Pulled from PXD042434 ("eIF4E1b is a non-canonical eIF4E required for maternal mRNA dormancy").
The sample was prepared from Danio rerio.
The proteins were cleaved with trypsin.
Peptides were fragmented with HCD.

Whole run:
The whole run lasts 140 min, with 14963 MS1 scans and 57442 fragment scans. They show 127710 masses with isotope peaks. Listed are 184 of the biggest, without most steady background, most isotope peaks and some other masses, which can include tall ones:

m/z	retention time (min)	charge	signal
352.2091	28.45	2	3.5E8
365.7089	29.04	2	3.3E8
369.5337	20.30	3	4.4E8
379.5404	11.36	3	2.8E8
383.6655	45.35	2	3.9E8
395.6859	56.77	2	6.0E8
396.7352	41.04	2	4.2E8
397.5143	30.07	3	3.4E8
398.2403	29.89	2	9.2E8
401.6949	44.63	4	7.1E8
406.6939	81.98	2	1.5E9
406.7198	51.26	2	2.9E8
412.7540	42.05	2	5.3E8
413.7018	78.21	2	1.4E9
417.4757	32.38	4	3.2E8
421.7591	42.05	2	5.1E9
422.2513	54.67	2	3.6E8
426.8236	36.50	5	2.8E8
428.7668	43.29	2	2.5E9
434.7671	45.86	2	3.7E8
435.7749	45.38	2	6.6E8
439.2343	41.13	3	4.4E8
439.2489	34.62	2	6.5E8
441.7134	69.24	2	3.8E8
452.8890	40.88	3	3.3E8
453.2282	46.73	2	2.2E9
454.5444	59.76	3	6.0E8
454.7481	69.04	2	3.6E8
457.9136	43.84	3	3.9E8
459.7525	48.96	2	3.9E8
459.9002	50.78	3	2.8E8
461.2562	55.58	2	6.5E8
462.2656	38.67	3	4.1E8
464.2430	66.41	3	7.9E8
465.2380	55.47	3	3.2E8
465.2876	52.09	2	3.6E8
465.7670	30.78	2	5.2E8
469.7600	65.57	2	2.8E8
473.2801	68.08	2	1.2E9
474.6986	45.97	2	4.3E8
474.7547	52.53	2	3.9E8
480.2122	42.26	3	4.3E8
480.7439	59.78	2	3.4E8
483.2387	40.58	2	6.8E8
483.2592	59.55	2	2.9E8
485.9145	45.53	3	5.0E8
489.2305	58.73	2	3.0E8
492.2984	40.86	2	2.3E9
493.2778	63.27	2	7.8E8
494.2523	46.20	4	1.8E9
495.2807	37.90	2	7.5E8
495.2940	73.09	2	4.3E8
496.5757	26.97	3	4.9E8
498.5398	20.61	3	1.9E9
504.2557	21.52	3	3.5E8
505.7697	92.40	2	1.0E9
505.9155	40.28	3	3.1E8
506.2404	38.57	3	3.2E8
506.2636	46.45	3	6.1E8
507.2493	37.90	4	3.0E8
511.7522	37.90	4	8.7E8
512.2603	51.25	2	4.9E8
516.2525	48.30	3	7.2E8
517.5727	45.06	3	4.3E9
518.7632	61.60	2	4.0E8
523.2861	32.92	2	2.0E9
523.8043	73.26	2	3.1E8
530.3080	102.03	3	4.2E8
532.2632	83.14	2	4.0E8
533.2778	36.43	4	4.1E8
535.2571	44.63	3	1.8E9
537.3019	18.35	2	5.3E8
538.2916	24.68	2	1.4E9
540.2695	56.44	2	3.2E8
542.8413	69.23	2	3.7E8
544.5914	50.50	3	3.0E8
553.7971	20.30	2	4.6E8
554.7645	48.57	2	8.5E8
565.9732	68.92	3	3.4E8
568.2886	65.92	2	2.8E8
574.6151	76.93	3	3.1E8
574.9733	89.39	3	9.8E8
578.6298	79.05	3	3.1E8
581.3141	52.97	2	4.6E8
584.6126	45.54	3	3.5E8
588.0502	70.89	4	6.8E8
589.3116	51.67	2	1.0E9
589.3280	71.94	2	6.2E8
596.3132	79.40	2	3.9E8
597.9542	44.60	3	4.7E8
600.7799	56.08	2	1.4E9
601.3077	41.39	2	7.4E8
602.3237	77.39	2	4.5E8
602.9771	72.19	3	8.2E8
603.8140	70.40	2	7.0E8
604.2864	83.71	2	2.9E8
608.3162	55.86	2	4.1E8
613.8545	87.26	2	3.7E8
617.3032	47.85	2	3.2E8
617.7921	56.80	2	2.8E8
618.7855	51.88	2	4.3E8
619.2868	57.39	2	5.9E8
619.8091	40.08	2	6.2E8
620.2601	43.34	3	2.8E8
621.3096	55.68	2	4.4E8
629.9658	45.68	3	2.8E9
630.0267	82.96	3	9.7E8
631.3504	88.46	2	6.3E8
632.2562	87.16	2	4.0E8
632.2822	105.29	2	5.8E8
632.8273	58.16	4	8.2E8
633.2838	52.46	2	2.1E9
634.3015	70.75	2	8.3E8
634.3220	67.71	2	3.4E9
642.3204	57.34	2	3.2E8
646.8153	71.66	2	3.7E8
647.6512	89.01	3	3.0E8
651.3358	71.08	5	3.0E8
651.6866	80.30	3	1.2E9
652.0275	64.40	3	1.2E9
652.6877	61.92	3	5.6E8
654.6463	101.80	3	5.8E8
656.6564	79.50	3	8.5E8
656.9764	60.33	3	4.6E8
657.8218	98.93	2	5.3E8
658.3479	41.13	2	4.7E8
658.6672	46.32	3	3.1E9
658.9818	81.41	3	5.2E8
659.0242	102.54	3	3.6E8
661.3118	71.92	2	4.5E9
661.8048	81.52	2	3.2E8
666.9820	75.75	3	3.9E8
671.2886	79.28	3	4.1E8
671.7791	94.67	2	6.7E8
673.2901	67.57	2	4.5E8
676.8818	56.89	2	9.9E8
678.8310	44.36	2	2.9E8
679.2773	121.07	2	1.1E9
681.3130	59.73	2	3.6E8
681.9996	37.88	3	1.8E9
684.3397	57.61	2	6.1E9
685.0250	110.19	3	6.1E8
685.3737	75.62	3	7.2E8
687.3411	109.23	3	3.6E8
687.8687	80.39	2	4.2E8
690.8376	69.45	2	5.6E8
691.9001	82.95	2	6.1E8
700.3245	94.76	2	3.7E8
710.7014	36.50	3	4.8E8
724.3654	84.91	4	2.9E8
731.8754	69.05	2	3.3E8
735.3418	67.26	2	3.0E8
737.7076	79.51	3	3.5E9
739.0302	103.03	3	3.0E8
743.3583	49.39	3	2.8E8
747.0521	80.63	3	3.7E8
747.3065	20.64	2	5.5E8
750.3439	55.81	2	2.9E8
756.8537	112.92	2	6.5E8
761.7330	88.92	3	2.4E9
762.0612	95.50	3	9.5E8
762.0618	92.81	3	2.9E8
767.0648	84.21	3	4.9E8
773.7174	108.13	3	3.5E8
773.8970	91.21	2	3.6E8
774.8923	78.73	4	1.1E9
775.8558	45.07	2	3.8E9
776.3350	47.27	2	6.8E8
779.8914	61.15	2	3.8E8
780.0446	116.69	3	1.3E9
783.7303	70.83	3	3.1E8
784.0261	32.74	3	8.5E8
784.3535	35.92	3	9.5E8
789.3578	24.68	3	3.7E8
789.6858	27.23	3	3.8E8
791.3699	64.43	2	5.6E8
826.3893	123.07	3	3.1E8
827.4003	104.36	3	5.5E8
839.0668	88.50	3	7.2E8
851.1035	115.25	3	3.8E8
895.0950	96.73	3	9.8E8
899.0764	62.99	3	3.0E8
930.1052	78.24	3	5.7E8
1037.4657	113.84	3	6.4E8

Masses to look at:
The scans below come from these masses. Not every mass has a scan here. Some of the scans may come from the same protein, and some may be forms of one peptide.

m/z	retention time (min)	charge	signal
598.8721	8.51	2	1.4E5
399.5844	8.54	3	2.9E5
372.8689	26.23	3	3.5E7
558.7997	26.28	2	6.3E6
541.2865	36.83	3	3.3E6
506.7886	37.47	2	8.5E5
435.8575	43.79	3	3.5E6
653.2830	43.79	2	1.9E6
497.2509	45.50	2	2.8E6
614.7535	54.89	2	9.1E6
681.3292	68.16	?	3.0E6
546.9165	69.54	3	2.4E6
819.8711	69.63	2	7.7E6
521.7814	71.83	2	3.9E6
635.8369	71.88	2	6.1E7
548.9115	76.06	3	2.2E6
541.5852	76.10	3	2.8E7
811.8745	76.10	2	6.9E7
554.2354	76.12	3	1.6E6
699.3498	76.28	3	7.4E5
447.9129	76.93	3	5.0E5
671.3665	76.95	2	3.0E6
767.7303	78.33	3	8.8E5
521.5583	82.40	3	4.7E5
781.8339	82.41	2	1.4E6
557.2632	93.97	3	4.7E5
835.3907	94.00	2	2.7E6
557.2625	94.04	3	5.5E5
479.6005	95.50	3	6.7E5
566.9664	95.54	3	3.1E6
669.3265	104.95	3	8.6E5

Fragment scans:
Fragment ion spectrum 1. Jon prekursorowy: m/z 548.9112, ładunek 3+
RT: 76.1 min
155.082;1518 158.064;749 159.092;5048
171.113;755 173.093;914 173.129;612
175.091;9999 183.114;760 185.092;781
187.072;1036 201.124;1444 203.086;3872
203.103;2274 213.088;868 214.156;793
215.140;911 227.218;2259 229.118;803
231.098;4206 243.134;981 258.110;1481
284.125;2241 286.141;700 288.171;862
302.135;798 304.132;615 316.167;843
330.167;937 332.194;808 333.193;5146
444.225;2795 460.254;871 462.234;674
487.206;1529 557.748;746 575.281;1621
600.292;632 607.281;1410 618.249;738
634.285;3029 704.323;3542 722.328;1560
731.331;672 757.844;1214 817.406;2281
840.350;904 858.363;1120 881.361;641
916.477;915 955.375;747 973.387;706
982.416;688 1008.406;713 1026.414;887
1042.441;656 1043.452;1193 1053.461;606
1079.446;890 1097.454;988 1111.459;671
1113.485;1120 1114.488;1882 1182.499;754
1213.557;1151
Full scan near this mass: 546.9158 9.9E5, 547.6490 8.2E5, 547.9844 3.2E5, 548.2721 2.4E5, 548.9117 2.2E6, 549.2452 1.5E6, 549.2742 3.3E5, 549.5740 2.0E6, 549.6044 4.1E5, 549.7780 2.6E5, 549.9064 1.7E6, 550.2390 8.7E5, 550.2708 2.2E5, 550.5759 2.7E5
Call: MATEVAADSLGDEWK with a sodium ion in place of a proton (+21.982 Da); the site is not settled
Match confidence: 90%
Close rivals: nothing close
Annotation: 333.193 -> y2 +WK; 462.234 -> y3 +E; 634.285 -> y5 +GD; 1042.441 -> y9; 1113.485 -> y10 +A; 203.086 -> b2 +MA; 304.132 -> b3 +T; 316.167 -> y2-NH3; 444.225 -> y3-H2O; 175.091 -> a2; 284.125 -> ATE-H2O internal; 286.141 -> LGD internal; 302.135 -> ATE internal; 330.167 -> TEV internal; 159.092 -> W immonium

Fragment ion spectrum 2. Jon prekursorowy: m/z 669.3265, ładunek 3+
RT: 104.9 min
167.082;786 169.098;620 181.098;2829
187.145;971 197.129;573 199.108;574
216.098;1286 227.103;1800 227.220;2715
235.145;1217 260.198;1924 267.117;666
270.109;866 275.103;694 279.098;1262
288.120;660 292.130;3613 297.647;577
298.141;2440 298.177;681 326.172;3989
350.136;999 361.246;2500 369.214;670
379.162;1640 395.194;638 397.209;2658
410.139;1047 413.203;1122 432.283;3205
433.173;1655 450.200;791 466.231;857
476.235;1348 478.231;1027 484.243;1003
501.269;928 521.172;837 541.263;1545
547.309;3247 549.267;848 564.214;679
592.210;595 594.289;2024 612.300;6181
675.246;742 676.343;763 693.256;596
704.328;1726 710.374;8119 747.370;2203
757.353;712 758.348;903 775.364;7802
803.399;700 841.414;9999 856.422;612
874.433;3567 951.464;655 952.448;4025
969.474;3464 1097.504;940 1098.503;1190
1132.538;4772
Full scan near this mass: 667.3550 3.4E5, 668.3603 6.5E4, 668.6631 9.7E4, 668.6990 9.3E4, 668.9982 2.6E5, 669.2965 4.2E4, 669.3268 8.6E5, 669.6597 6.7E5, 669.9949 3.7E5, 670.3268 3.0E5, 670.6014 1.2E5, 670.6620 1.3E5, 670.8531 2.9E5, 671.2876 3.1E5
Call: APEVSQYVYQMYDATLK
Match confidence: 99%
Close rivals: nothing close
Annotation: 260.198 -> y2 +LK; 361.246 -> y3 +T; 432.283 -> y4 +A; 547.309 -> y5 +D; 710.374 -> y6 +Y; 841.414 -> y7 +M; 969.474 -> y8 +Q; 1132.538 -> y9 +Y; 169.098 -> b2 +AP; 298.141 -> b3 +E; 397.209 -> b4 +V; 484.243 -> b5 +S; 612.300 -> b6 +Q; 775.364 -> b7 +Y; 874.433 -> b8 +V; 951.464 -> y8-H2O; 952.448 -> y8-NH3; 476.235 -> y8-H2O++; 466.231 -> b5-H2O; 594.289 -> b6-H2O; 757.353 -> b7-H2O; 856.422 -> b8-H2O; 369.214 -> a4; 747.370 -> a7; 199.108 -> PE-CO internal; 216.098 -> SQ internal; 227.103 -> PE internal; 270.109 -> DAT-H2O internal; 279.098 -> YD internal; 288.120 -> DAT internal; 292.130 -> QY internal; 326.172 -> PEV internal; 350.136 -> YDA internal; 379.162 -> SQY internal; 410.139 -> MYD internal; 413.203 -> PEVS internal; 478.231 -> VSQY internal; 541.263 -> PEVSQ internal; 704.328 -> PEVSQY internal

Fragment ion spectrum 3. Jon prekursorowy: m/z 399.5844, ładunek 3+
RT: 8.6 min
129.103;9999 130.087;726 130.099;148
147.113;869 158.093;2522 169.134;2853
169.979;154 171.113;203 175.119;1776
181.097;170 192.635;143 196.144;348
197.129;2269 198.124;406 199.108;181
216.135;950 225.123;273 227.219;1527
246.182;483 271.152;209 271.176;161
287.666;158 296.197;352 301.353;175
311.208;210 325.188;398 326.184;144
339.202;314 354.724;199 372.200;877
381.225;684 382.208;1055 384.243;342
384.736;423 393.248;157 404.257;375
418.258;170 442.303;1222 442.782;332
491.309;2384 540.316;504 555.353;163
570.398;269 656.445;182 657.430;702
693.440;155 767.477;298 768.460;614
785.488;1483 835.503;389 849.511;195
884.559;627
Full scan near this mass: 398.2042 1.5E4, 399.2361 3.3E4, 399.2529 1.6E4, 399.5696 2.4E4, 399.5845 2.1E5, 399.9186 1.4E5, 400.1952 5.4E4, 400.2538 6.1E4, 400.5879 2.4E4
Call: SKPVQSKPVVK
Match confidence: 99%
Close rivals: nothing close
Annotation: 147.113 -> y1 +K; 246.182 -> y2 +V; 442.303 -> y4 +PV; 570.398 -> y5 +K; 657.430 -> y6 +S; 785.488 -> y7 +Q; 393.248 -> y7++; 884.559 -> y8 +V; 442.782 -> y8++; 491.309 -> y9++ +P; 555.353 -> y10++ +K; 216.135 -> b2 +SK; 540.316 -> b5 +PVQ; 129.103 -> y1-H2O; 130.087 -> y1-NH3; 767.477 -> y7-H2O; 768.460 -> y7-NH3; 384.243 -> y7-H2O++; 384.736 -> y7-NH3++; 198.124 -> b2-H2O; 199.108 -> b2-NH3; 296.197 -> PVV internal; 325.188 -> PVQ internal

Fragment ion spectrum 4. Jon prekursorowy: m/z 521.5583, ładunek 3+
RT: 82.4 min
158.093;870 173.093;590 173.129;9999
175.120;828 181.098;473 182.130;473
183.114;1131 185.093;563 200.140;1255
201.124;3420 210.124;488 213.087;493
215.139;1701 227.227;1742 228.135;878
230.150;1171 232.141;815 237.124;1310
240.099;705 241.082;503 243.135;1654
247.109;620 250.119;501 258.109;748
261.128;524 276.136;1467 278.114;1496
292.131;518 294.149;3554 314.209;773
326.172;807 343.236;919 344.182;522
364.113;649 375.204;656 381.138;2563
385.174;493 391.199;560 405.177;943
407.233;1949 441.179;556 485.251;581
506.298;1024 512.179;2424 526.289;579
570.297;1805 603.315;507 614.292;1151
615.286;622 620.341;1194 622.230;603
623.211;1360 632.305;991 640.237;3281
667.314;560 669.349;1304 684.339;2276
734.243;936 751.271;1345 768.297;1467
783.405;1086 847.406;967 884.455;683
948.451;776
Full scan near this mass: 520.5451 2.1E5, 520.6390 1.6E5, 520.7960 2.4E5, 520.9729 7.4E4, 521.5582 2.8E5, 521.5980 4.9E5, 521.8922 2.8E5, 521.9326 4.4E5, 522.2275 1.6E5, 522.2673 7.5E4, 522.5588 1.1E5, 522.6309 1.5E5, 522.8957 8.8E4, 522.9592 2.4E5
Call: QVFQEYQQMC[+45.9877]GR
Match confidence: 90%
Close rivals: nothing close
Annotation: 175.120 -> y1 +R; 232.141 -> y2 +G; 381.138 -> y3 +C[+45.9877]; 512.179 -> y4 +M; 640.237 -> y5 +Q; 768.297 -> y6 +Q; 228.135 -> b2 +QV; 375.204 -> b3 +F; 632.305 -> b5 +QE; 158.093 -> y1-NH3; 364.113 -> y3-NH3; 623.211 -> y5-NH3; 751.271 -> y6-NH3; 210.124 -> b2-H2O; 485.251 -> b4-H2O; 614.292 -> b5-H2O; 200.140 -> a2; 405.177 -> FQE internal

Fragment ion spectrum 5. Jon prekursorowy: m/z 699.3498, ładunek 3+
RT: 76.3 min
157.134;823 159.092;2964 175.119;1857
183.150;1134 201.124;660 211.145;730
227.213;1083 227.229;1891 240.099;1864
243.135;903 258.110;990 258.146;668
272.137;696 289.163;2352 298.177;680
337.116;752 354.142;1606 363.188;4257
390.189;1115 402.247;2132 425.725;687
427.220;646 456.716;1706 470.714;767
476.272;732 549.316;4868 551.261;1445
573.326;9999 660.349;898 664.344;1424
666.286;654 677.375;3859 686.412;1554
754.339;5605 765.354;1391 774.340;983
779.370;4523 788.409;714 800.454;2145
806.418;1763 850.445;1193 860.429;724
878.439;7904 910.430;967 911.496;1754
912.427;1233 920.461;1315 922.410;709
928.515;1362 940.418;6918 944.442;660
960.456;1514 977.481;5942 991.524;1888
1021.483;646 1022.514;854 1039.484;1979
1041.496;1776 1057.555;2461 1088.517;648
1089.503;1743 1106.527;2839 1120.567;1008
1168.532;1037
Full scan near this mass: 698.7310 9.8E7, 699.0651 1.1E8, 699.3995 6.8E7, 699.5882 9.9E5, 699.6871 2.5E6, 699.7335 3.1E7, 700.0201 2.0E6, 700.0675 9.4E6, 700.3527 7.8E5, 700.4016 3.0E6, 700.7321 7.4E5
Call: ALTHSEDWVEQNLPISEK
Match confidence: 99%
Close rivals: nothing close
Annotation: 363.188 -> y3 +SEK; 476.272 -> y4 +I; 573.326 -> y5 +P; 686.412 -> y6 +L; 800.454 -> y7 +N; 928.515 -> y8 +Q; 1057.555 -> y9 +E; 754.339 -> b7; 940.418 -> b8 +W; 470.714 -> b8++; 1039.484 -> b9 +V; 1168.532 -> b10 +E; 258.146 -> y2-H2O; 922.410 -> b8-H2O; 1021.483 -> b9-H2O; 157.134 -> a2; 912.427 -> a8; 298.177 -> PIS internal; 354.142 -> HSE internal; 427.220 -> PISE internal; 159.092 -> W immonium

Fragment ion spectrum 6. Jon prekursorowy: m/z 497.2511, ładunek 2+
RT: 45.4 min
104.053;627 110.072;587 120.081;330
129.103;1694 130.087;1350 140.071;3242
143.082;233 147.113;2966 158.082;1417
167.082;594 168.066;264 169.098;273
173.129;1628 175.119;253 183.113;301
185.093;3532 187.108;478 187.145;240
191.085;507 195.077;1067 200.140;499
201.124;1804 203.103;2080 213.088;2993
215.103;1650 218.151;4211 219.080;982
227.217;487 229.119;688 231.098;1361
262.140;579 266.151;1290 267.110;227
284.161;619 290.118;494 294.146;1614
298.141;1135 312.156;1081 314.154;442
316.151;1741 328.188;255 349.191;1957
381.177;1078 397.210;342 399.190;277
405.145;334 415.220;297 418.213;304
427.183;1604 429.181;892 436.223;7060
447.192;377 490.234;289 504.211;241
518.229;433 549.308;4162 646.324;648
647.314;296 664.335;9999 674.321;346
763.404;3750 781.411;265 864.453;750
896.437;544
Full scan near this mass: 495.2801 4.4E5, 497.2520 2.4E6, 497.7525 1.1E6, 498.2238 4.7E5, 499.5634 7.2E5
Call: ETVDISMAK
Match confidence: 99%
Close rivals: nothing close
Annotation: 147.113 -> y1 +K; 218.151 -> y2 +A; 349.191 -> y3 +M; 436.223 -> y4 +S; 549.308 -> y5 +I; 664.335 -> y6 +D; 763.404 -> y7 +V; 864.453 -> y8 +T; 231.098 -> b2 +ET; 129.103 -> y1-H2O; 130.087 -> y1-NH3; 200.140 -> y2-H2O; 201.124 -> y2-NH3; 418.213 -> y4-H2O; 266.151 -> y5-H2O++; 646.324 -> y6-H2O; 647.314 -> y6-NH3; 213.088 -> b2-H2O; 312.156 -> b3-H2O; 427.183 -> b4-H2O; 203.103 -> a2; 187.108 -> VD-CO internal; 191.085 -> SM-CO internal; 215.103 -> VD internal; 219.080 -> SM internal; 229.119 -> DI internal; 290.118 -> SMA internal; 298.141 -> TVD-H2O internal; 316.151 -> TVD internal; 328.188 -> VDI internal; 415.220 -> VDIS internal; 447.192 -> DISM internal; 104.053 -> M immonium

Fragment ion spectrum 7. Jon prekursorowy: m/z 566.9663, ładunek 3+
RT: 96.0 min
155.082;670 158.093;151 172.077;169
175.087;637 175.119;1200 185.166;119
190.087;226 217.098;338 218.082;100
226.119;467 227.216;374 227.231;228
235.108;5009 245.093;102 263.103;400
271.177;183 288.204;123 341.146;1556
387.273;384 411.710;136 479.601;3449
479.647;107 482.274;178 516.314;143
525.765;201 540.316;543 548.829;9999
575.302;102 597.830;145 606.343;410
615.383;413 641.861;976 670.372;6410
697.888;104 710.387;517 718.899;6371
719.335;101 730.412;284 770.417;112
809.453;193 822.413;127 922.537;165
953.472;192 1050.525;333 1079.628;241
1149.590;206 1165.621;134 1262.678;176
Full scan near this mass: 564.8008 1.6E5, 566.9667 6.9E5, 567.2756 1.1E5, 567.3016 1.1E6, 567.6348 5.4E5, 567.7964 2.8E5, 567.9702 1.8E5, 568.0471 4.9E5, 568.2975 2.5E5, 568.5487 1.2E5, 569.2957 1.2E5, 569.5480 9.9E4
Call: DFPGADPLRDVEVLR
Match confidence: 99%
Close rivals: nothing close
Annotation: 175.119 -> y1 +R; 288.204 -> y2 +L; 387.273 -> y3 +V; 516.314 -> y4 +E; 615.383 -> y5 +V; 730.412 -> y6 +D; 548.829 -> y9++ +PLR; 606.343 -> y10++ +D; 641.861 -> y11++ +A; 670.372 -> y12++ +G; 718.899 -> y13++ +P; 479.601 -> y13+++; 263.103 -> b2 +DF; 158.093 -> y1-NH3; 271.177 -> y2-NH3; 1079.628 -> y9-NH3; 540.316 -> y9-NH3++; 597.830 -> y10-NH3++; 710.387 -> y13-NH3++; 245.093 -> b2-H2O; 235.108 -> a2; 155.082 -> PG internal; 226.119 -> PGA internal; 341.146 -> PGAD internal; 482.274 -> DPLR internal

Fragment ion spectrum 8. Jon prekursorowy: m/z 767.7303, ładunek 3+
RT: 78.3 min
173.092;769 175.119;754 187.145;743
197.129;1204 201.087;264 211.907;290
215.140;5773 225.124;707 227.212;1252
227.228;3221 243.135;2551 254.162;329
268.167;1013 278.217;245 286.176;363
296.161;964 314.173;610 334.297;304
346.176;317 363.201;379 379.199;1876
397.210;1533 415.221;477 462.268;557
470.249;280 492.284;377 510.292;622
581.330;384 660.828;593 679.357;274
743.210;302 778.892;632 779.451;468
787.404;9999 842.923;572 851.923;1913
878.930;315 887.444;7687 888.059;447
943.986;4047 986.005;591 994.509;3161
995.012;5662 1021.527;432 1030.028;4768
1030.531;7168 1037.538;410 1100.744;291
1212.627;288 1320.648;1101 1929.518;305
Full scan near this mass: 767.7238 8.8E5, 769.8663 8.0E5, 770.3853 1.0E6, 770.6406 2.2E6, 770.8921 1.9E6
Call: ELATLAEPRPGEEEGFIVSTR
Match confidence: 99%
Close rivals: nothing close
Annotation: 175.119 -> y1 +R; 363.201 -> y3 +ST; 462.268 -> y4 +V; 779.451 -> y7 +GFI; 1037.538 -> y9 +EE; 1320.648 -> y12 +PGE; 660.828 -> y12++; 787.404 -> y14++ +PR; 851.923 -> y15++ +E; 887.444 -> y16++ +A; 943.986 -> y17++ +L; 994.509 -> y18++ +T; 1030.028 -> y19++ +A; 243.135 -> b2 +EL; 314.173 -> b3 +A; 415.221 -> b4 +T; 346.176 -> y3-NH3; 778.892 -> y14-NH3++; 842.923 -> y15-H2O++; 878.930 -> y16-NH3++; 986.005 -> y18-NH3++; 225.124 -> b2-H2O; 296.161 -> b3-H2O; 397.210 -> b4-H2O; 510.292 -> b5-H2O; 581.330 -> b6-H2O; 215.140 -> a2; 286.176 -> a3; 173.092 -> AT internal; 201.087 -> AE internal; 254.162 -> PR internal; 995.012 -> y18++ isotope; 1030.531 -> y19++ isotope

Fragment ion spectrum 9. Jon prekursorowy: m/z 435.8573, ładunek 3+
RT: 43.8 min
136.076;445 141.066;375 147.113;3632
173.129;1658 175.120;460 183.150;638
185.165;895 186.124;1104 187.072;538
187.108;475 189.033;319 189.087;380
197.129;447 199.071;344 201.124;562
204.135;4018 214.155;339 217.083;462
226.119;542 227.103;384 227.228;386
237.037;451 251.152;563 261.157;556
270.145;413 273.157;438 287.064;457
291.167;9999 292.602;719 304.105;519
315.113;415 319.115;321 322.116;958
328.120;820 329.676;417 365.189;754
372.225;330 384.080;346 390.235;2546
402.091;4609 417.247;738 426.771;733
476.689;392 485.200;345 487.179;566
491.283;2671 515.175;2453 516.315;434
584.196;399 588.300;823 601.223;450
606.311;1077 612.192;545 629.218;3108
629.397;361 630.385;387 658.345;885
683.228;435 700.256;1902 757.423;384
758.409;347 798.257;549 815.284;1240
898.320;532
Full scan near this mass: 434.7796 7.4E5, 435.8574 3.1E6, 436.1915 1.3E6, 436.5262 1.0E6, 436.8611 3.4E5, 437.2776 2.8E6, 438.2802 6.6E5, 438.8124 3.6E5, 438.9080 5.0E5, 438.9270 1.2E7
Call: DC[+45.9877]HLNADTVSGK
Match confidence: 90%
Close rivals: nothing close
Annotation: 147.113 -> y1 +K; 204.135 -> y2 +G; 291.167 -> y3 +S; 390.235 -> y4 +V; 491.283 -> y5 +T; 606.311 -> y6 +D; 402.091 -> b3 +DC[+45.9877]H; 515.175 -> b4 +L; 629.218 -> b5 +N; 315.113 -> b5++; 700.256 -> b6 +A; 815.284 -> b7 +D; 186.124 -> y2-H2O; 187.108 -> y2-NH3; 273.157 -> y3-H2O; 372.225 -> y4-H2O; 588.300 -> y6-H2O; 384.080 -> b3-H2O; 612.192 -> b5-NH3; 683.228 -> b6-NH3; 798.257 -> b7-NH3; 898.320 -> b8-H2O; 237.037 -> a2; 487.179 -> a4; 601.223 -> a5; 173.129 -> TV-CO internal; 187.072 -> AD internal; 189.087 -> DT-CO internal; 199.071 -> DT-H2O internal; 201.124 -> TV internal; 217.083 -> DT internal; 251.152 -> HL internal; 287.064 -> C[+45.9877]H internal

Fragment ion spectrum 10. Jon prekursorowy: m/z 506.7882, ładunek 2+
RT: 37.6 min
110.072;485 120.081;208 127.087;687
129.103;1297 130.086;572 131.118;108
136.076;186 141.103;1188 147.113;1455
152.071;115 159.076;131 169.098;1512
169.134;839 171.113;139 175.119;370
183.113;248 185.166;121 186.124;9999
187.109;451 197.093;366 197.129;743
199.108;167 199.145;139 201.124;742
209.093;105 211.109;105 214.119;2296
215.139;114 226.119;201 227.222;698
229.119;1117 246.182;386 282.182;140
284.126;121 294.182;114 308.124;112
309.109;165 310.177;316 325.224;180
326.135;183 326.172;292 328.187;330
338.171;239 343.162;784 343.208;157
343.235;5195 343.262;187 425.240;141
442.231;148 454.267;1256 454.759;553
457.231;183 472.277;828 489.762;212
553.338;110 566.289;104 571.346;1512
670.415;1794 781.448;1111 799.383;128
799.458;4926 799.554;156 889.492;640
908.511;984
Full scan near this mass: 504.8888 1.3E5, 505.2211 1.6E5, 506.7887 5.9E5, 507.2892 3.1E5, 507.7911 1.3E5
Call: NVEVVEPVK
Match confidence: 99%
Close rivals: nothing close
Annotation: 147.113 -> y1 +K; 246.182 -> y2 +V; 343.235 -> y3 +P; 472.277 -> y4 +E; 571.346 -> y5 +V; 670.415 -> y6 +V; 799.458 -> y7 +E; 214.119 -> b2 +NV; 343.162 -> b3 +E; 442.231 -> b4 +V; 129.103 -> y1-H2O; 130.086 -> y1-NH3; 325.224 -> y3-H2O; 454.267 -> y4-H2O; 553.338 -> y5-H2O; 781.448 -> y7-H2O; 197.093 -> b2-NH3; 326.135 -> b3-NH3; 186.124 -> a2; 169.134 -> PV-CO internal; 197.129 -> PV internal; 199.145 -> VV internal; 201.124 -> VE-CO internal; 211.109 -> VE-H2O internal; 229.119 -> VE internal; 310.177 -> VEV-H2O internal; 326.172 -> VEP internal; 328.187 -> VEV internal; 425.240 -> VVEP internal; 457.231 -> EVVE internal

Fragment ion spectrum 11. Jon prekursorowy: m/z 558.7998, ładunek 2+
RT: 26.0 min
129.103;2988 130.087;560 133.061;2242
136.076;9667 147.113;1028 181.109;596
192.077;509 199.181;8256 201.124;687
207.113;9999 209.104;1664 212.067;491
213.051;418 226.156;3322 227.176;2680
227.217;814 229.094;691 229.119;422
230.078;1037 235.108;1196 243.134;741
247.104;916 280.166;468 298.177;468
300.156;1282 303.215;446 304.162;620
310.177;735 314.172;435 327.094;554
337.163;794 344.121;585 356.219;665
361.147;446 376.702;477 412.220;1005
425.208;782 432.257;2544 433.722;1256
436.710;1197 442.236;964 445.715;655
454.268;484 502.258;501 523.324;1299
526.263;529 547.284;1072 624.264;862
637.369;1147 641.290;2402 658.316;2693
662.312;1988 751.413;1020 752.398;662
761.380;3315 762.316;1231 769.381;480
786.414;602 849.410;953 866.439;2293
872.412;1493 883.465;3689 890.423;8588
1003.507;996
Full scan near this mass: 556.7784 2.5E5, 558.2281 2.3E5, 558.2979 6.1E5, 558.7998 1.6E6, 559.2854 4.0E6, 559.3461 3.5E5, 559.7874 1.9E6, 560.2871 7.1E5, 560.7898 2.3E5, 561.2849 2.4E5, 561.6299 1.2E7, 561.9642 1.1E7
Call: LIEVDDERK
Match confidence: 99%
Close rivals: nothing close
Annotation: 147.113 -> y1 +K; 303.215 -> y2 +R; 432.257 -> y3 +E; 547.284 -> y4 +D; 662.312 -> y5 +D; 761.380 -> y6 +V; 890.423 -> y7 +E; 445.715 -> y7++; 1003.507 -> y8 +I; 502.258 -> y8++; 227.176 -> b2 +LI; 356.219 -> b3 +E; 129.103 -> y1-H2O; 130.087 -> y1-NH3; 872.412 -> y7-H2O; 436.710 -> y7-H2O++; 199.181 -> a2

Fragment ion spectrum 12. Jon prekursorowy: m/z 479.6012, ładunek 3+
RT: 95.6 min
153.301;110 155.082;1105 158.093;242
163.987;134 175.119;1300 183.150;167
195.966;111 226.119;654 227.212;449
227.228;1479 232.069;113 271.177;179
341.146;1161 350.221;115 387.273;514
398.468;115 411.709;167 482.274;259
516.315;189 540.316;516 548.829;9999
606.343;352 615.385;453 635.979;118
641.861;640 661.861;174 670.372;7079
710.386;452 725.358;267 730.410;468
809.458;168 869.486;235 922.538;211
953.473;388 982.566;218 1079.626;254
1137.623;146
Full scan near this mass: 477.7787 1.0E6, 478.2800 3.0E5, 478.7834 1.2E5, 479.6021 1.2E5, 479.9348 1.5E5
Relative to scan 7, this peptide measures about 262.10 Da lighter. Recurring here: that scan's y3, y4, y5, y6, y9++, y10++, y11++ and y12++.
Call: PGADPLRDVEVLR
Match confidence: 99%
Close rivals: nothing close
Annotation: 175.119 -> y1 +R; 387.273 -> y3 +VL; 516.315 -> y4 +E; 615.385 -> y5 +V; 730.410 -> y6 +D; 548.829 -> y9++ +PLR; 606.343 -> y10++ +D; 641.861 -> y11++ +A; 670.372 -> y12++ +G; 155.082 -> b2 +PG; 226.119 -> b3 +A; 341.146 -> b4 +D; 411.709 -> b8++; 158.093 -> y1-NH3; 271.177 -> y2-NH3; 869.486 -> y7-NH3; 982.566 -> y8-NH3; 1079.626 -> y9-NH3; 540.316 -> y9-NH3++; 661.861 -> y12-NH3++; 482.274 -> DPLR internal; 710.386 -> PLRDVE internal

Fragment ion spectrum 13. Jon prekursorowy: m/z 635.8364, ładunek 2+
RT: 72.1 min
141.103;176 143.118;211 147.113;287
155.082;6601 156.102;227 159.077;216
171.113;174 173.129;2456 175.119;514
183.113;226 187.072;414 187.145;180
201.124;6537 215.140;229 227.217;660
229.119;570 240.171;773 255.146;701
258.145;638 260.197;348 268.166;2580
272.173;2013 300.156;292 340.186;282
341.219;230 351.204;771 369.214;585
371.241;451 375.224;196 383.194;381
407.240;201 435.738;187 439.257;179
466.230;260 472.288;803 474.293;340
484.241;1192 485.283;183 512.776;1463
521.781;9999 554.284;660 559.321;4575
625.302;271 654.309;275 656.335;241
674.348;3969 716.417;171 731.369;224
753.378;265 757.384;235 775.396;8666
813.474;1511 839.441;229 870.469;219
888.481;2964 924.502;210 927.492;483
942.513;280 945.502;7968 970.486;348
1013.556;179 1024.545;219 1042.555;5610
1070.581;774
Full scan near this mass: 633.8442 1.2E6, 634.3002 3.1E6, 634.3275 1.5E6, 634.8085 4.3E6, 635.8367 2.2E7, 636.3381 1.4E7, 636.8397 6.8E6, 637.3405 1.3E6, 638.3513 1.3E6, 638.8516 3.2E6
Call: DIPGLTDSTVPR
Match confidence: 99%
Close rivals: nothing close
Annotation: 175.119 -> y1 +R; 272.173 -> y2 +P; 371.241 -> y3 +V; 472.288 -> y4 +T; 559.321 -> y5 +S; 674.348 -> y6 +D; 775.396 -> y7 +T; 888.481 -> y8 +L; 945.502 -> y9 +G; 1042.555 -> y10 +P; 521.781 -> y10++; 229.119 -> b2 +DI; 383.194 -> b4 +PG; 255.146 -> y2-NH3; 656.335 -> y6-H2O; 757.384 -> y7-H2O; 870.469 -> y8-H2O; 435.738 -> y8-H2O++; 927.492 -> y9-H2O; 1024.545 -> y10-H2O; 512.776 -> y10-H2O++; 201.124 -> a2; 143.118 -> GL-CO internal; 155.082 -> PG internal; 171.113 -> GL internal; 187.145 -> LT-CO internal; 215.140 -> LT internal; 268.166 -> IPG internal; 369.214 -> PGLT internal; 484.241 -> PGLTD internal

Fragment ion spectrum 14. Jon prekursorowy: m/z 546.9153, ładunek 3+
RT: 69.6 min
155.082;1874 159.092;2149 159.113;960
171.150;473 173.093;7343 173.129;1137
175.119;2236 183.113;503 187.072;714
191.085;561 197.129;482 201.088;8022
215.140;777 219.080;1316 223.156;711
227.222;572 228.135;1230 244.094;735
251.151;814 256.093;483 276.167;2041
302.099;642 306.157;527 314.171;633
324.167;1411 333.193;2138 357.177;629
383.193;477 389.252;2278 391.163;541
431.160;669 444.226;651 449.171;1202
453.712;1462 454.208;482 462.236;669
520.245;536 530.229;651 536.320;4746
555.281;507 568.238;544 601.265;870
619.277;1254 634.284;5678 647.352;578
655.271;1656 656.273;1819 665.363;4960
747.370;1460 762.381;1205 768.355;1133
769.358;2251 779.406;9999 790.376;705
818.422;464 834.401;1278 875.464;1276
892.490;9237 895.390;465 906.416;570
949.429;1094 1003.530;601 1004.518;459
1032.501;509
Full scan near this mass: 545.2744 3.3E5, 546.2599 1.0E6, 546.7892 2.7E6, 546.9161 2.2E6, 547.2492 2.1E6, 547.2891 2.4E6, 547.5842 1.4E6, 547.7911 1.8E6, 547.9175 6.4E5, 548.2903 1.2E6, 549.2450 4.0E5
Compared with scan 1, this peptide measures about 5.99 Da lighter. Shared peaks include scan 1's y2, y3 and y5.
Call: M(+15.99)ATEVAADSLGDEWK
Match confidence: 99%
Close rivals: nothing close
Annotation: 333.193 -> y2 +WK; 462.236 -> y3 +E; 634.284 -> y5 +GD; 747.370 -> y6 +L; 834.401 -> y7 +S; 949.429 -> y8 +D; 219.080 -> b2 +M(+15.99)A; 449.171 -> b4 +TE; 619.277 -> b6 +VA; 444.226 -> y3-H2O; 155.082 -> b2-CH4SO; 431.160 -> b4-H2O; 530.229 -> b5-H2O; 555.281 -> b6-CH4SO; 601.265 -> b6-H2O; 191.085 -> a2; 302.099 -> GDE internal; 357.177 -> VAAD internal; 159.092 -> W immonium
Probable co-eluting peptide: AELNEFLTR, charge 2, m/z 546.79; its peaks: 175.119 -> y1; 201.088 -> b2; 276.167 -> y2; 314.171 -> b3; 389.252 -> y3; 536.320 -> y4; 665.363 -> y5; 779.406 -> y6; 892.490 -> y7

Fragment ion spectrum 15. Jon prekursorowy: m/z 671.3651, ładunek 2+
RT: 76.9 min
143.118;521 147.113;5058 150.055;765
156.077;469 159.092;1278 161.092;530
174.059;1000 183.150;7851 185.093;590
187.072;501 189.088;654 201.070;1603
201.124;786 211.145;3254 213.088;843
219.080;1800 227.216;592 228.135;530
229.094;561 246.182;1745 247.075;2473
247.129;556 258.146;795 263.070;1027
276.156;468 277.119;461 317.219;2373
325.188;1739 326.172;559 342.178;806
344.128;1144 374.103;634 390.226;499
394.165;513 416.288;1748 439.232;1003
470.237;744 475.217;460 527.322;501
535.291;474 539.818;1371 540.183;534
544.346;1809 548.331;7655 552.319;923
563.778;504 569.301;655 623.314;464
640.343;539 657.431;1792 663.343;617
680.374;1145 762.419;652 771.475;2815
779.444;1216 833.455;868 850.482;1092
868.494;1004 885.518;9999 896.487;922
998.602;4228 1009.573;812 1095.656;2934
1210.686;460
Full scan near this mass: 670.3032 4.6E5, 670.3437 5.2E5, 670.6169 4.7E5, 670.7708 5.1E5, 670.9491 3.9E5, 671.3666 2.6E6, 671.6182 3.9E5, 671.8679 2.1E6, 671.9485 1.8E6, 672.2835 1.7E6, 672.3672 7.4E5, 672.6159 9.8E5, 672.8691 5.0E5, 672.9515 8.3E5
Call: MDPLNNLQVAVK
Match confidence: 99%
Close rivals: nothing close
Annotation: 147.113 -> y1 +K; 246.182 -> y2 +V; 317.219 -> y3 +A; 416.288 -> y4 +V; 544.346 -> y5 +Q; 657.431 -> y6 +L; 771.475 -> y7 +N; 885.518 -> y8 +N; 998.602 -> y9 +L; 1095.656 -> y10 +P; 548.331 -> y10++; 1210.686 -> y11 +D; 247.075 -> b2 +MD; 344.128 -> b3 +P; 527.322 -> y5-NH3; 868.494 -> y8-NH3; 539.818 -> y10-NH3++; 219.080 -> a2; 183.150 -> PL-CO internal; 185.093 -> DP-CO internal; 211.145 -> PL internal; 213.088 -> DP internal; 228.135 -> LN internal; 229.094 -> NN internal; 325.188 -> PLN internal; 326.172 -> DPL internal; 342.178 -> LNN internal; 439.232 -> PLNN internal; 470.237 -> NNLQ internal; 552.319 -> PLNNL internal; 680.374 -> PLNNLQ internal

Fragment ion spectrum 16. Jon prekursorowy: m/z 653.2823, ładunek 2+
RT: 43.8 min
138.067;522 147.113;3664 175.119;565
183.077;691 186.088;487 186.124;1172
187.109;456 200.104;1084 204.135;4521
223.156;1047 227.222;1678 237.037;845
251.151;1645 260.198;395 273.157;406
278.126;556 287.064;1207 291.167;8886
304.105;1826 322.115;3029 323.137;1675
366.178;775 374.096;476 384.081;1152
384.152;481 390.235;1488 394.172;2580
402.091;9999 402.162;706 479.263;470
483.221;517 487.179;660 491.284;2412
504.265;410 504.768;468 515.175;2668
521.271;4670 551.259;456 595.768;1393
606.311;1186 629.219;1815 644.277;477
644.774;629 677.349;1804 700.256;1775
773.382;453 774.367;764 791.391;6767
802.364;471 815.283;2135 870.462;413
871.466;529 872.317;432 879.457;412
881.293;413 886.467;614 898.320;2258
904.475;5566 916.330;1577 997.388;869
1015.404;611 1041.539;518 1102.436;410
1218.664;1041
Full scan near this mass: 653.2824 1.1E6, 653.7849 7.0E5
The same neutral mass as scan 9, in a different charge state and at about the same time. The peaks in common include scan 9's b6, b7, y1, y2, y3, y4, y5 and y6.
Call: DC[+45.9877]HLNADTVSGK
Match confidence: 90%
Close rivals: nothing close
Annotation: 147.113 -> y1 +K; 204.135 -> y2 +G; 291.167 -> y3 +S; 390.235 -> y4 +V; 491.284 -> y5 +T; 606.311 -> y6 +D; 677.349 -> y7 +A; 791.391 -> y8 +N; 904.475 -> y9 +L; 1041.539 -> y10 +H; 521.271 -> y10++; 595.768 -> y11++ +C[+45.9877]; 402.091 -> b3 +DC[+45.9877]H; 515.175 -> b4 +L; 629.219 -> b5 +N; 700.256 -> b6 +A; 815.283 -> b7 +D; 916.330 -> b8 +T; 1015.404 -> b9 +V; 1102.436 -> b10 +S; 186.124 -> y2-H2O; 187.109 -> y2-NH3; 273.157 -> y3-H2O; 773.382 -> y8-H2O; 774.367 -> y8-NH3; 886.467 -> y9-H2O; 384.081 -> b3-H2O; 898.320 -> b8-H2O; 997.388 -> b9-H2O; 237.037 -> a2; 374.096 -> a3; 487.179 -> a4; 644.277 -> precursor-H2O++; 644.774 -> precursor-NH3++; 186.088 -> NA internal; 223.156 -> HL-CO internal; 251.151 -> HL internal; 287.064 -> C[+45.9877]H internal; 402.162 -> NADT internal

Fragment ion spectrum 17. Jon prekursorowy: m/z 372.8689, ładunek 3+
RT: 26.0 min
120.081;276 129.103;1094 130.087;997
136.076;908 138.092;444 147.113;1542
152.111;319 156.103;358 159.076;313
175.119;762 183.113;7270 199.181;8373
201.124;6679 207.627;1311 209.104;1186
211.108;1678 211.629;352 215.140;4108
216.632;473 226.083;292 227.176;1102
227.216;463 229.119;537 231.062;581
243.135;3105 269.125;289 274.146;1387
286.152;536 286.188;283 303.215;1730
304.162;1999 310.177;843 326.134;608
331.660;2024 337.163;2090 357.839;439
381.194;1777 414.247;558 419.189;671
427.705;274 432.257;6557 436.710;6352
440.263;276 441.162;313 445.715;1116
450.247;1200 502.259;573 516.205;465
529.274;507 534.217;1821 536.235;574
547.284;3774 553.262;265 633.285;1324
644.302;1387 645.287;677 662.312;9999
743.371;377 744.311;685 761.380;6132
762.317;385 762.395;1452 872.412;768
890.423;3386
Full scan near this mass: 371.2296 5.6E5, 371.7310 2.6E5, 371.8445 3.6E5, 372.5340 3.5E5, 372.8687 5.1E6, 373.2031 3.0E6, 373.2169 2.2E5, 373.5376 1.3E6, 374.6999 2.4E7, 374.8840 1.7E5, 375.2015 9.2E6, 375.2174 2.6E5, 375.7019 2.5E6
Same neutral mass as scan 11, at another charge and at about the same time. Recurring here: that scan's y2, y3, y4, y5, y6, y7, y7++ and y8++.
Call: LIEVDDERK
Match confidence: 99%
Close rivals: nothing close
Annotation: 147.113 -> y1 +K; 303.215 -> y2 +R; 152.111 -> y2++; 432.257 -> y3 +E; 216.632 -> y3++; 547.284 -> y4 +D; 274.146 -> y4++; 662.312 -> y5 +D; 331.660 -> y5++; 761.380 -> y6 +V; 381.194 -> y6++; 890.423 -> y7 +E; 445.715 -> y7++; 502.259 -> y8++ +I; 227.176 -> b2 +LI; 129.103 -> y1-H2O; 130.087 -> y1-NH3; 286.188 -> y2-NH3; 414.247 -> y3-H2O; 207.627 -> y3-H2O++; 529.274 -> y4-H2O; 644.302 -> y5-H2O; 645.287 -> y5-NH3; 743.371 -> y6-H2O; 872.412 -> y7-H2O; 436.710 -> y7-H2O++; 199.181 -> a2; 201.124 -> EV-CO internal; 211.108 -> EV-H2O internal; 215.140 -> IE-CO internal; 229.119 -> EV internal; 231.062 -> DD internal; 243.135 -> IE internal; 286.152 -> ER internal; 516.205 -> DDER internal

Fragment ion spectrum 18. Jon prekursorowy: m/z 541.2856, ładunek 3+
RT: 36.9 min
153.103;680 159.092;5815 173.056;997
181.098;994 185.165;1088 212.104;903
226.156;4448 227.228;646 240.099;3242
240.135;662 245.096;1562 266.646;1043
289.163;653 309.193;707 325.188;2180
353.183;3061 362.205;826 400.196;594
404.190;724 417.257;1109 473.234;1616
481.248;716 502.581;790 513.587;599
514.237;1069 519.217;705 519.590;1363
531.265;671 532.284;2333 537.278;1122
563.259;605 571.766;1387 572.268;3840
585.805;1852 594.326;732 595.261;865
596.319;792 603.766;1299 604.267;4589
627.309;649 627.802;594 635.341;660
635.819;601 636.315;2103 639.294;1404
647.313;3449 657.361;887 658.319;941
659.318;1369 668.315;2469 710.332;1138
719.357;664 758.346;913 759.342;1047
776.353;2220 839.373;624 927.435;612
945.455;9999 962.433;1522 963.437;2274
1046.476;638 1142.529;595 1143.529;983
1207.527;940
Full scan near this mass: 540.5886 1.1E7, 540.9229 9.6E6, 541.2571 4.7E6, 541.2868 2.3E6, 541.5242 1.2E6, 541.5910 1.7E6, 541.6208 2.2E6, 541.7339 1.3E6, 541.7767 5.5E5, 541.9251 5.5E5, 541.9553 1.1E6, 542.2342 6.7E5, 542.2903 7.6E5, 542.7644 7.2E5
Call: no peptide assigned
Several fragments fit a peptide of similar m/z: DGIKPM(+15.99)WEDDRNK, charge 3, m/z 540.59; its peaks: 173.056 -> b2; 417.257 -> y3; 532.284 -> y4; 647.313 -> y5; 658.319 -> b6; 776.353 -> y6; 962.433 -> y7

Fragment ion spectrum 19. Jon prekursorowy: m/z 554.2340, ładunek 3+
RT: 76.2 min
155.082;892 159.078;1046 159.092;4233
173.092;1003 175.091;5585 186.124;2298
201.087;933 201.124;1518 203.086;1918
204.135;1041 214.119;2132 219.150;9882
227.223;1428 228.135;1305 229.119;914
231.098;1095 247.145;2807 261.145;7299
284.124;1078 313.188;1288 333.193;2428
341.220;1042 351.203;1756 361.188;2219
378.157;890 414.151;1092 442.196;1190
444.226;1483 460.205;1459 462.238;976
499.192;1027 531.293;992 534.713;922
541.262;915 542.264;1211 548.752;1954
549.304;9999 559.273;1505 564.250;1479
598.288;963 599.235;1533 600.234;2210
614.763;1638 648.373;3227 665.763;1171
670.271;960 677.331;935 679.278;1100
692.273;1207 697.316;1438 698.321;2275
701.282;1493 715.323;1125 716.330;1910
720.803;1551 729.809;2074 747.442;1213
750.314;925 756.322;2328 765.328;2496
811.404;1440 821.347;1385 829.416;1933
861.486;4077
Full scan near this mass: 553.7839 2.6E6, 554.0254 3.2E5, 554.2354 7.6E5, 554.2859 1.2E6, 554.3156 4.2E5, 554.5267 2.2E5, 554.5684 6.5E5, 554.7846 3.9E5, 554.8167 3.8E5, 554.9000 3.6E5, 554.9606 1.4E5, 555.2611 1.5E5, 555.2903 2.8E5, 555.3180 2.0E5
Call: MATEVAADSLGDEWK and a calcium ion in place of two protons (+37.947 Da), position not fixed by the fragments
Match confidence: 40%
Close rivals: nothing close
Annotation: 333.193 -> y2 +WK; 462.238 -> y3 +E; 614.763 -> y11++; 679.278 -> y12++ +E; 729.809 -> y13++ +T; 765.328 -> y14++ +A; 203.086 -> b2 +MA; 444.226 -> y3-H2O; 720.803 -> y13-H2O++; 756.322 -> y14-H2O++; 175.091 -> a2; 159.092 -> W immonium

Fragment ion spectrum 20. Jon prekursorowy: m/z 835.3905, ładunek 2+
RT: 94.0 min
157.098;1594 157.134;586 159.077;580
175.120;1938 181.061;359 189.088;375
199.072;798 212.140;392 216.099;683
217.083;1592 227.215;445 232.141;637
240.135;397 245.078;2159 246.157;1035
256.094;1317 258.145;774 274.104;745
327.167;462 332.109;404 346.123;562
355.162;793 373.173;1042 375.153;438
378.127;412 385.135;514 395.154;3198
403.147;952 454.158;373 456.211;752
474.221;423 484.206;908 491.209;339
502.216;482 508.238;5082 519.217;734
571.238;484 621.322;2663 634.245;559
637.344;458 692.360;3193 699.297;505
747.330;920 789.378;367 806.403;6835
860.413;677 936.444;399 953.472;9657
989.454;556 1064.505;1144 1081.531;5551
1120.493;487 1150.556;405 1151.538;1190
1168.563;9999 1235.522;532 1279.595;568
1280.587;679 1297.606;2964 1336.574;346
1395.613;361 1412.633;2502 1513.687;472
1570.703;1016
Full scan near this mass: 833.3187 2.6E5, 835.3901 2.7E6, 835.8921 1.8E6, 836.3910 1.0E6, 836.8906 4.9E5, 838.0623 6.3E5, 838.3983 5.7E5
Call: VGTDESQFNAILC[+45.9877]AR
Match confidence: 90%
Close rivals: nothing close
Annotation: 175.120 -> y1 +R; 246.157 -> y2 +A; 395.154 -> y3 +C[+45.9877]; 508.238 -> y4 +L; 621.322 -> y5 +I; 692.360 -> y6 +A; 806.403 -> y7 +N; 953.472 -> y8 +F; 1081.531 -> y9 +Q; 1168.563 -> y10 +S; 1297.606 -> y11 +E; 1412.633 -> y12 +D; 1513.687 -> y13 +T; 1570.703 -> y14 +G; 157.098 -> b2 +VG; 258.145 -> b3 +T; 373.173 -> b4 +D; 502.216 -> b5 +E; 378.127 -> y3-NH3; 491.209 -> y4-NH3; 789.378 -> y7-NH3; 936.444 -> y8-NH3; 1064.505 -> y9-NH3; 1150.556 -> y10-H2O; 1151.538 -> y10-NH3; 1279.595 -> y11-H2O; 1280.587 -> y11-NH3; 1395.613 -> y12-NH3; 240.135 -> b3-H2O; 355.162 -> b4-H2O; 484.206 -> b5-H2O; 571.238 -> b6-H2O; 699.297 -> b7-H2O; 474.221 -> a5; 159.077 -> GT internal; 189.088 -> TD-CO internal; 199.072 -> TD-H2O internal; 216.099 -> SQ internal; 217.083 -> TD internal; 245.078 -> DE internal; 256.094 -> GTD-H2O internal; 274.104 -> GTD internal; 332.109 -> DES internal; 346.123 -> TDE internal; 403.147 -> GTDE internal

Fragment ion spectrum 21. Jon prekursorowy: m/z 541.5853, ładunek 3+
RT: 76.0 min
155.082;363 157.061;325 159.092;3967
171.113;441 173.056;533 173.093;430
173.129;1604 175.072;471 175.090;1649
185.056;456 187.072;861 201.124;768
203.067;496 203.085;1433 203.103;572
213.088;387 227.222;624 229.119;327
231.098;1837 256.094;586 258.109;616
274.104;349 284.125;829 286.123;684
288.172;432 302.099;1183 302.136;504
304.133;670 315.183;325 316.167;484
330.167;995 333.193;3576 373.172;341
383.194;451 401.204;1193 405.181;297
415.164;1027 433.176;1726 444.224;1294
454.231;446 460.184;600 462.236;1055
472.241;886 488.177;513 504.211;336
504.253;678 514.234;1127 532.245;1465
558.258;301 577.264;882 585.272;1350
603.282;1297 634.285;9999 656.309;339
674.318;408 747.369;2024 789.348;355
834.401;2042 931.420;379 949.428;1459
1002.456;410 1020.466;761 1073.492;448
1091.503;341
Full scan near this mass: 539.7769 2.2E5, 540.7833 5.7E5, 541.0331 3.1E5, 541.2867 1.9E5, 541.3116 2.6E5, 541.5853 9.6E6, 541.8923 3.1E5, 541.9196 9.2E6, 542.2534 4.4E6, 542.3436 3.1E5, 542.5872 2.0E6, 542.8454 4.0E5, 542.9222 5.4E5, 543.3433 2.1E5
Compared with scan 14, this peptide measures about 15.99 Da lighter. The peaks in common include that scan's y2, y3, y5, y6, y7 and y8. Moved by the same mass: that scan's b2 to 203.085, b4 to 433.176, b6 to 603.282.
Call: MATEVAADSLGDEWK
Match confidence: 99%
Close rivals: nothing close
Annotation: 333.193 -> y2 +WK; 462.236 -> y3 +E; 577.264 -> y4 +D; 634.285 -> y5 +G; 747.369 -> y6 +L; 834.401 -> y7 +S; 949.428 -> y8 +D; 1020.466 -> y9 +A; 1091.503 -> y10 +A; 203.085 -> b2 +MA; 304.133 -> b3 +T; 433.176 -> b4 +E; 532.245 -> b5 +V; 603.282 -> b6 +A; 674.318 -> b7 +A; 789.348 -> b8 +D; 315.183 -> y2-H2O; 316.167 -> y2-NH3; 444.224 -> y3-H2O; 931.420 -> y8-H2O; 1002.456 -> y9-H2O; 1073.492 -> y10-H2O; 286.123 -> b3-H2O; 415.164 -> b4-H2O; 514.234 -> b5-H2O; 585.272 -> b6-H2O; 656.309 -> b7-H2O; 175.090 -> a2; 405.181 -> a4; 504.253 -> a5; 155.082 -> AT-H2O internal; 171.113 -> VA internal; 173.056 -> GD internal; 173.093 -> AT internal; 173.129 -> SL-CO internal; 175.072 -> DS-CO internal; 185.056 -> DS-H2O internal; 187.072 -> AD internal; 201.124 -> SL internal; 203.067 -> DS internal; 203.103 -> TE-CO internal; 213.088 -> TE-H2O internal; 229.119 -> EV internal; 231.098 -> TE internal; 256.094 -> ADS-H2O internal; 258.109 -> AAD internal; 274.104 -> ADS internal; 284.125 -> ATE-H2O internal; 302.099 -> GDE internal; 302.136 -> ATE internal; 330.167 -> TEV internal; 373.172 -> DSLG internal; 401.204 -> ATEV internal; 488.177 -> GDEW internal; 159.092 -> W immonium

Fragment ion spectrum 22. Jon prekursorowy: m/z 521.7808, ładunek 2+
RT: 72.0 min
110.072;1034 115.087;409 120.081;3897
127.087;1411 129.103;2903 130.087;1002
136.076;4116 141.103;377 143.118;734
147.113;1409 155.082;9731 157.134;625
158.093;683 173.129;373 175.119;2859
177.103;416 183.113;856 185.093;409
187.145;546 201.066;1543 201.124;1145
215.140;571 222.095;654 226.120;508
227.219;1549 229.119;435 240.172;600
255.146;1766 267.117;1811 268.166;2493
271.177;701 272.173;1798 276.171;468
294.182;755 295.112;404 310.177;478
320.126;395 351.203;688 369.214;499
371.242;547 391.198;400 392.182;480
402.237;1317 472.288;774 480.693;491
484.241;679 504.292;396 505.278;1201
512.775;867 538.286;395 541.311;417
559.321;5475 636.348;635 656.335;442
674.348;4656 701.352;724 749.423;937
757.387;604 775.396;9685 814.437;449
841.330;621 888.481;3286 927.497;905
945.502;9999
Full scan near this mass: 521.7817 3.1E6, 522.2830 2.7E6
Relative to scan 13, this peptide measures about 228.11 Da lighter. Shared peaks include that scan's y2, y3, y4, y5, y6, y7, y8 and y9. Moved by the same mass: that scan's b4 to 155.082 (b2 here).
Call: PGLTDSTVPR
Match confidence: 99%
Close rivals: nothing close
Annotation: 175.119 -> y1 +R; 272.173 -> y2 +P; 371.242 -> y3 +V; 472.288 -> y4 +T; 559.321 -> y5 +S; 674.348 -> y6 +D; 775.396 -> y7 +T; 888.481 -> y8 +L; 945.502 -> y9 +G; 155.082 -> b2 +PG; 268.166 -> b3 +L; 369.214 -> b4 +T; 484.241 -> b5 +D; 158.093 -> y1-NH3; 255.146 -> y2-NH3; 541.311 -> y5-H2O; 656.335 -> y6-H2O; 757.387 -> y7-H2O; 927.497 -> y9-H2O; 351.203 -> b4-H2O; 127.087 -> a2; 240.172 -> a3; 512.775 -> precursor-H2O++; 173.129 -> TV-CO internal; 183.113 -> TV-H2O internal; 187.145 -> LT-CO internal; 201.124 -> TV internal; 215.140 -> LT internal

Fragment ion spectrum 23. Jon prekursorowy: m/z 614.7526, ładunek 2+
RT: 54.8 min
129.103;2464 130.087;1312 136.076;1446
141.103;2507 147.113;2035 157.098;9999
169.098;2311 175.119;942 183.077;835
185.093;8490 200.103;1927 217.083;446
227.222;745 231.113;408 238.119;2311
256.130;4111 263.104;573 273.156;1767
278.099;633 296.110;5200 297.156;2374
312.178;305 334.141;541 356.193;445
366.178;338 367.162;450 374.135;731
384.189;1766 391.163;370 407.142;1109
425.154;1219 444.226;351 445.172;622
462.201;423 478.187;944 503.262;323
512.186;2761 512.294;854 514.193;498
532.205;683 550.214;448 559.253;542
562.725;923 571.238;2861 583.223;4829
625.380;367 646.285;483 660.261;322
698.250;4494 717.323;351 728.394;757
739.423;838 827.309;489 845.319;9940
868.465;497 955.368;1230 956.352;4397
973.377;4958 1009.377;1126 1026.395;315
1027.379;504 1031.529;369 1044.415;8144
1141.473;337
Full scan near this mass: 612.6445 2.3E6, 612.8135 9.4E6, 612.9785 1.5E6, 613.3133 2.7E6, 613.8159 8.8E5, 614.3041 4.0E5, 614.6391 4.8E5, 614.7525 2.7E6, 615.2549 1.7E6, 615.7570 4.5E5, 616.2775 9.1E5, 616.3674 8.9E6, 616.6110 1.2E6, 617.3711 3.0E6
Call: SPAQFDASEC[+45.9877]K
Match confidence: 90%
Close rivals: nothing close
Annotation: 147.113 -> y1 +K; 296.110 -> y2 +C[+45.9877]; 425.154 -> y3 +E; 512.186 -> y4 +S; 583.223 -> y5 +A; 698.250 -> y6 +D; 845.319 -> y7 +F; 973.377 -> y8 +Q; 1044.415 -> y9 +A; 1141.473 -> y10 +P; 571.238 -> y10++; 185.093 -> b2 +SP; 256.130 -> b3 +A; 384.189 -> b4 +Q; 646.285 -> b6 +FD; 717.323 -> b7 +A; 129.103 -> y1-H2O; 130.087 -> y1-NH3; 278.099 -> y2-H2O; 407.142 -> y3-H2O; 827.309 -> y7-H2O; 955.368 -> y8-H2O; 956.352 -> y8-NH3; 478.187 -> y8-H2O++; 1026.395 -> y9-H2O; 1027.379 -> y9-NH3; 514.193 -> y9-NH3++; 562.725 -> y10-NH3++; 238.119 -> b3-H2O; 366.178 -> b4-H2O; 367.162 -> b4-NH3; 157.098 -> a2; 356.193 -> a4; 141.103 -> PA-CO internal; 169.098 -> PA internal; 200.103 -> AQ internal; 217.083 -> SE internal; 263.104 -> FD internal; 297.156 -> PAQ internal; 334.141 -> FDA internal; 391.163 -> QFD internal; 444.226 -> PAQF internal; 462.201 -> AQFD internal; 559.253 -> PAQFD internal
Probable co-eluting peptide: NPLANDGQYENITVHR, charge 3, m/z 614.30; its peaks: 175.119 -> y1; 312.178 -> y2; 512.294 -> y4; 625.380 -> y5; 739.423 -> y6; 868.465 -> y7; 1031.529 -> y8

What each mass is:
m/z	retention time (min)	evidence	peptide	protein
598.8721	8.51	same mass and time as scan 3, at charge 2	SKPVQSKPVVK	ap3b1a
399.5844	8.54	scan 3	SKPVQSKPVVK	ap3b1a
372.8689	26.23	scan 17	LIEVDDERK	rps6
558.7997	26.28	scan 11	LIEVDDERK	rps6
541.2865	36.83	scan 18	unassigned	-
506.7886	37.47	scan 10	NVEVVEPVK	ap3b1a
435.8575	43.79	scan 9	DC[+45.9877]HLNADTVSGK	ap2b1
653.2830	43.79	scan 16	DC[+45.9877]HLNADTVSGK	ap2b1
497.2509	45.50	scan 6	ETVDISMAK	anxa11b
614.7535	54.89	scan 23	SPAQFDASEC[+45.9877]K	anxa11b
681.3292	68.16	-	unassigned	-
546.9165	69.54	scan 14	M(+15.99)ATEVAADSLGDEWK	rps6
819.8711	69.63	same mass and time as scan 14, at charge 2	M(+15.99)ATEVAADSLGDEWK	rps6
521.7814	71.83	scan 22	PGLTDSTVPR	rps6
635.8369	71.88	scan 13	DIPGLTDSTVPR	rps6
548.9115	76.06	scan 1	MATEVAADSLGDEWK and a sodium ion in place of a proton (+21.982 Da), position not fixed by the fragments	rps6
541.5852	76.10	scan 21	MATEVAADSLGDEWK	rps6
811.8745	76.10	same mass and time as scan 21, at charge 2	MATEVAADSLGDEWK	rps6
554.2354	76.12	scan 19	MATEVAADSLGDEWK plus a calcium ion in place of two protons (+37.947 Da), site not determined (only a guess)	rps6, if the peptide is right
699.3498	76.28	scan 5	ALTHSEDWVEQNLPISEK	plin3
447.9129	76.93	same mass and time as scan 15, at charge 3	MDPLNNLQVAVK	ap2b1
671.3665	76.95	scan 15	MDPLNNLQVAVK	ap2b1
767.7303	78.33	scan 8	ELATLAEPRPGEEEGFIVSTR	plin3
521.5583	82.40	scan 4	QVFQEYQQMC[+45.9877]GR	anxa11b
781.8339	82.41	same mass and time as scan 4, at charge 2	QVFQEYQQMC[+45.9877]GR	anxa11b
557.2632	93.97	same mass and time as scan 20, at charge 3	VGTDESQFNAILC[+45.9877]AR	anxa11b
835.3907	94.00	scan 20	VGTDESQFNAILC[+45.9877]AR	anxa11b
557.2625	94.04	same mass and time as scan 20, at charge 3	VGTDESQFNAILC[+45.9877]AR	anxa11b
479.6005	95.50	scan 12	PGADPLRDVEVLR	anxa11b
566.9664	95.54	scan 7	DFPGADPLRDVEVLR	anxa11b
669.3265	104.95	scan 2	APEVSQYVYQMYDATLK	ap2b1

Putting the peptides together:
- Scans 1, 11, 13, 14, 17, 21 and 22: 4 peptides of 40S ribosomal protein S6 (rps6, Q6DHL6). These scans cover residues 15-23, 32-46 and 120-131 of its 249 residues. Scan 19 may belong here too.
- Scans 2, 9, 15 and 16: 3 peptides of AP complex subunit beta (ap2b1, Q6NYJ9). These scans cover residues 811-822, 870-881 and 934-950 of its 951 residues.
- Scans 3 and 10: 2 peptides of AP-3 complex subunit beta-1 isoform X1 (ap3b1a, A0AC58ICB1). These scans cover residues 661-669 and 823-833 of its 1116 residues.
- Scans 4, 6, 7, 12, 20 and 23: 6 peptides of Annexin (anxa11b, Q804G3). These scans cover residues 176-190, 252-262, 330-338, 352-366 and 373-384 of its 485 residues.
- Scans 5 and 8: 2 peptides of Perilipin (plin3, F1QGJ3). These scans cover residues 170-208 of its 416 residues.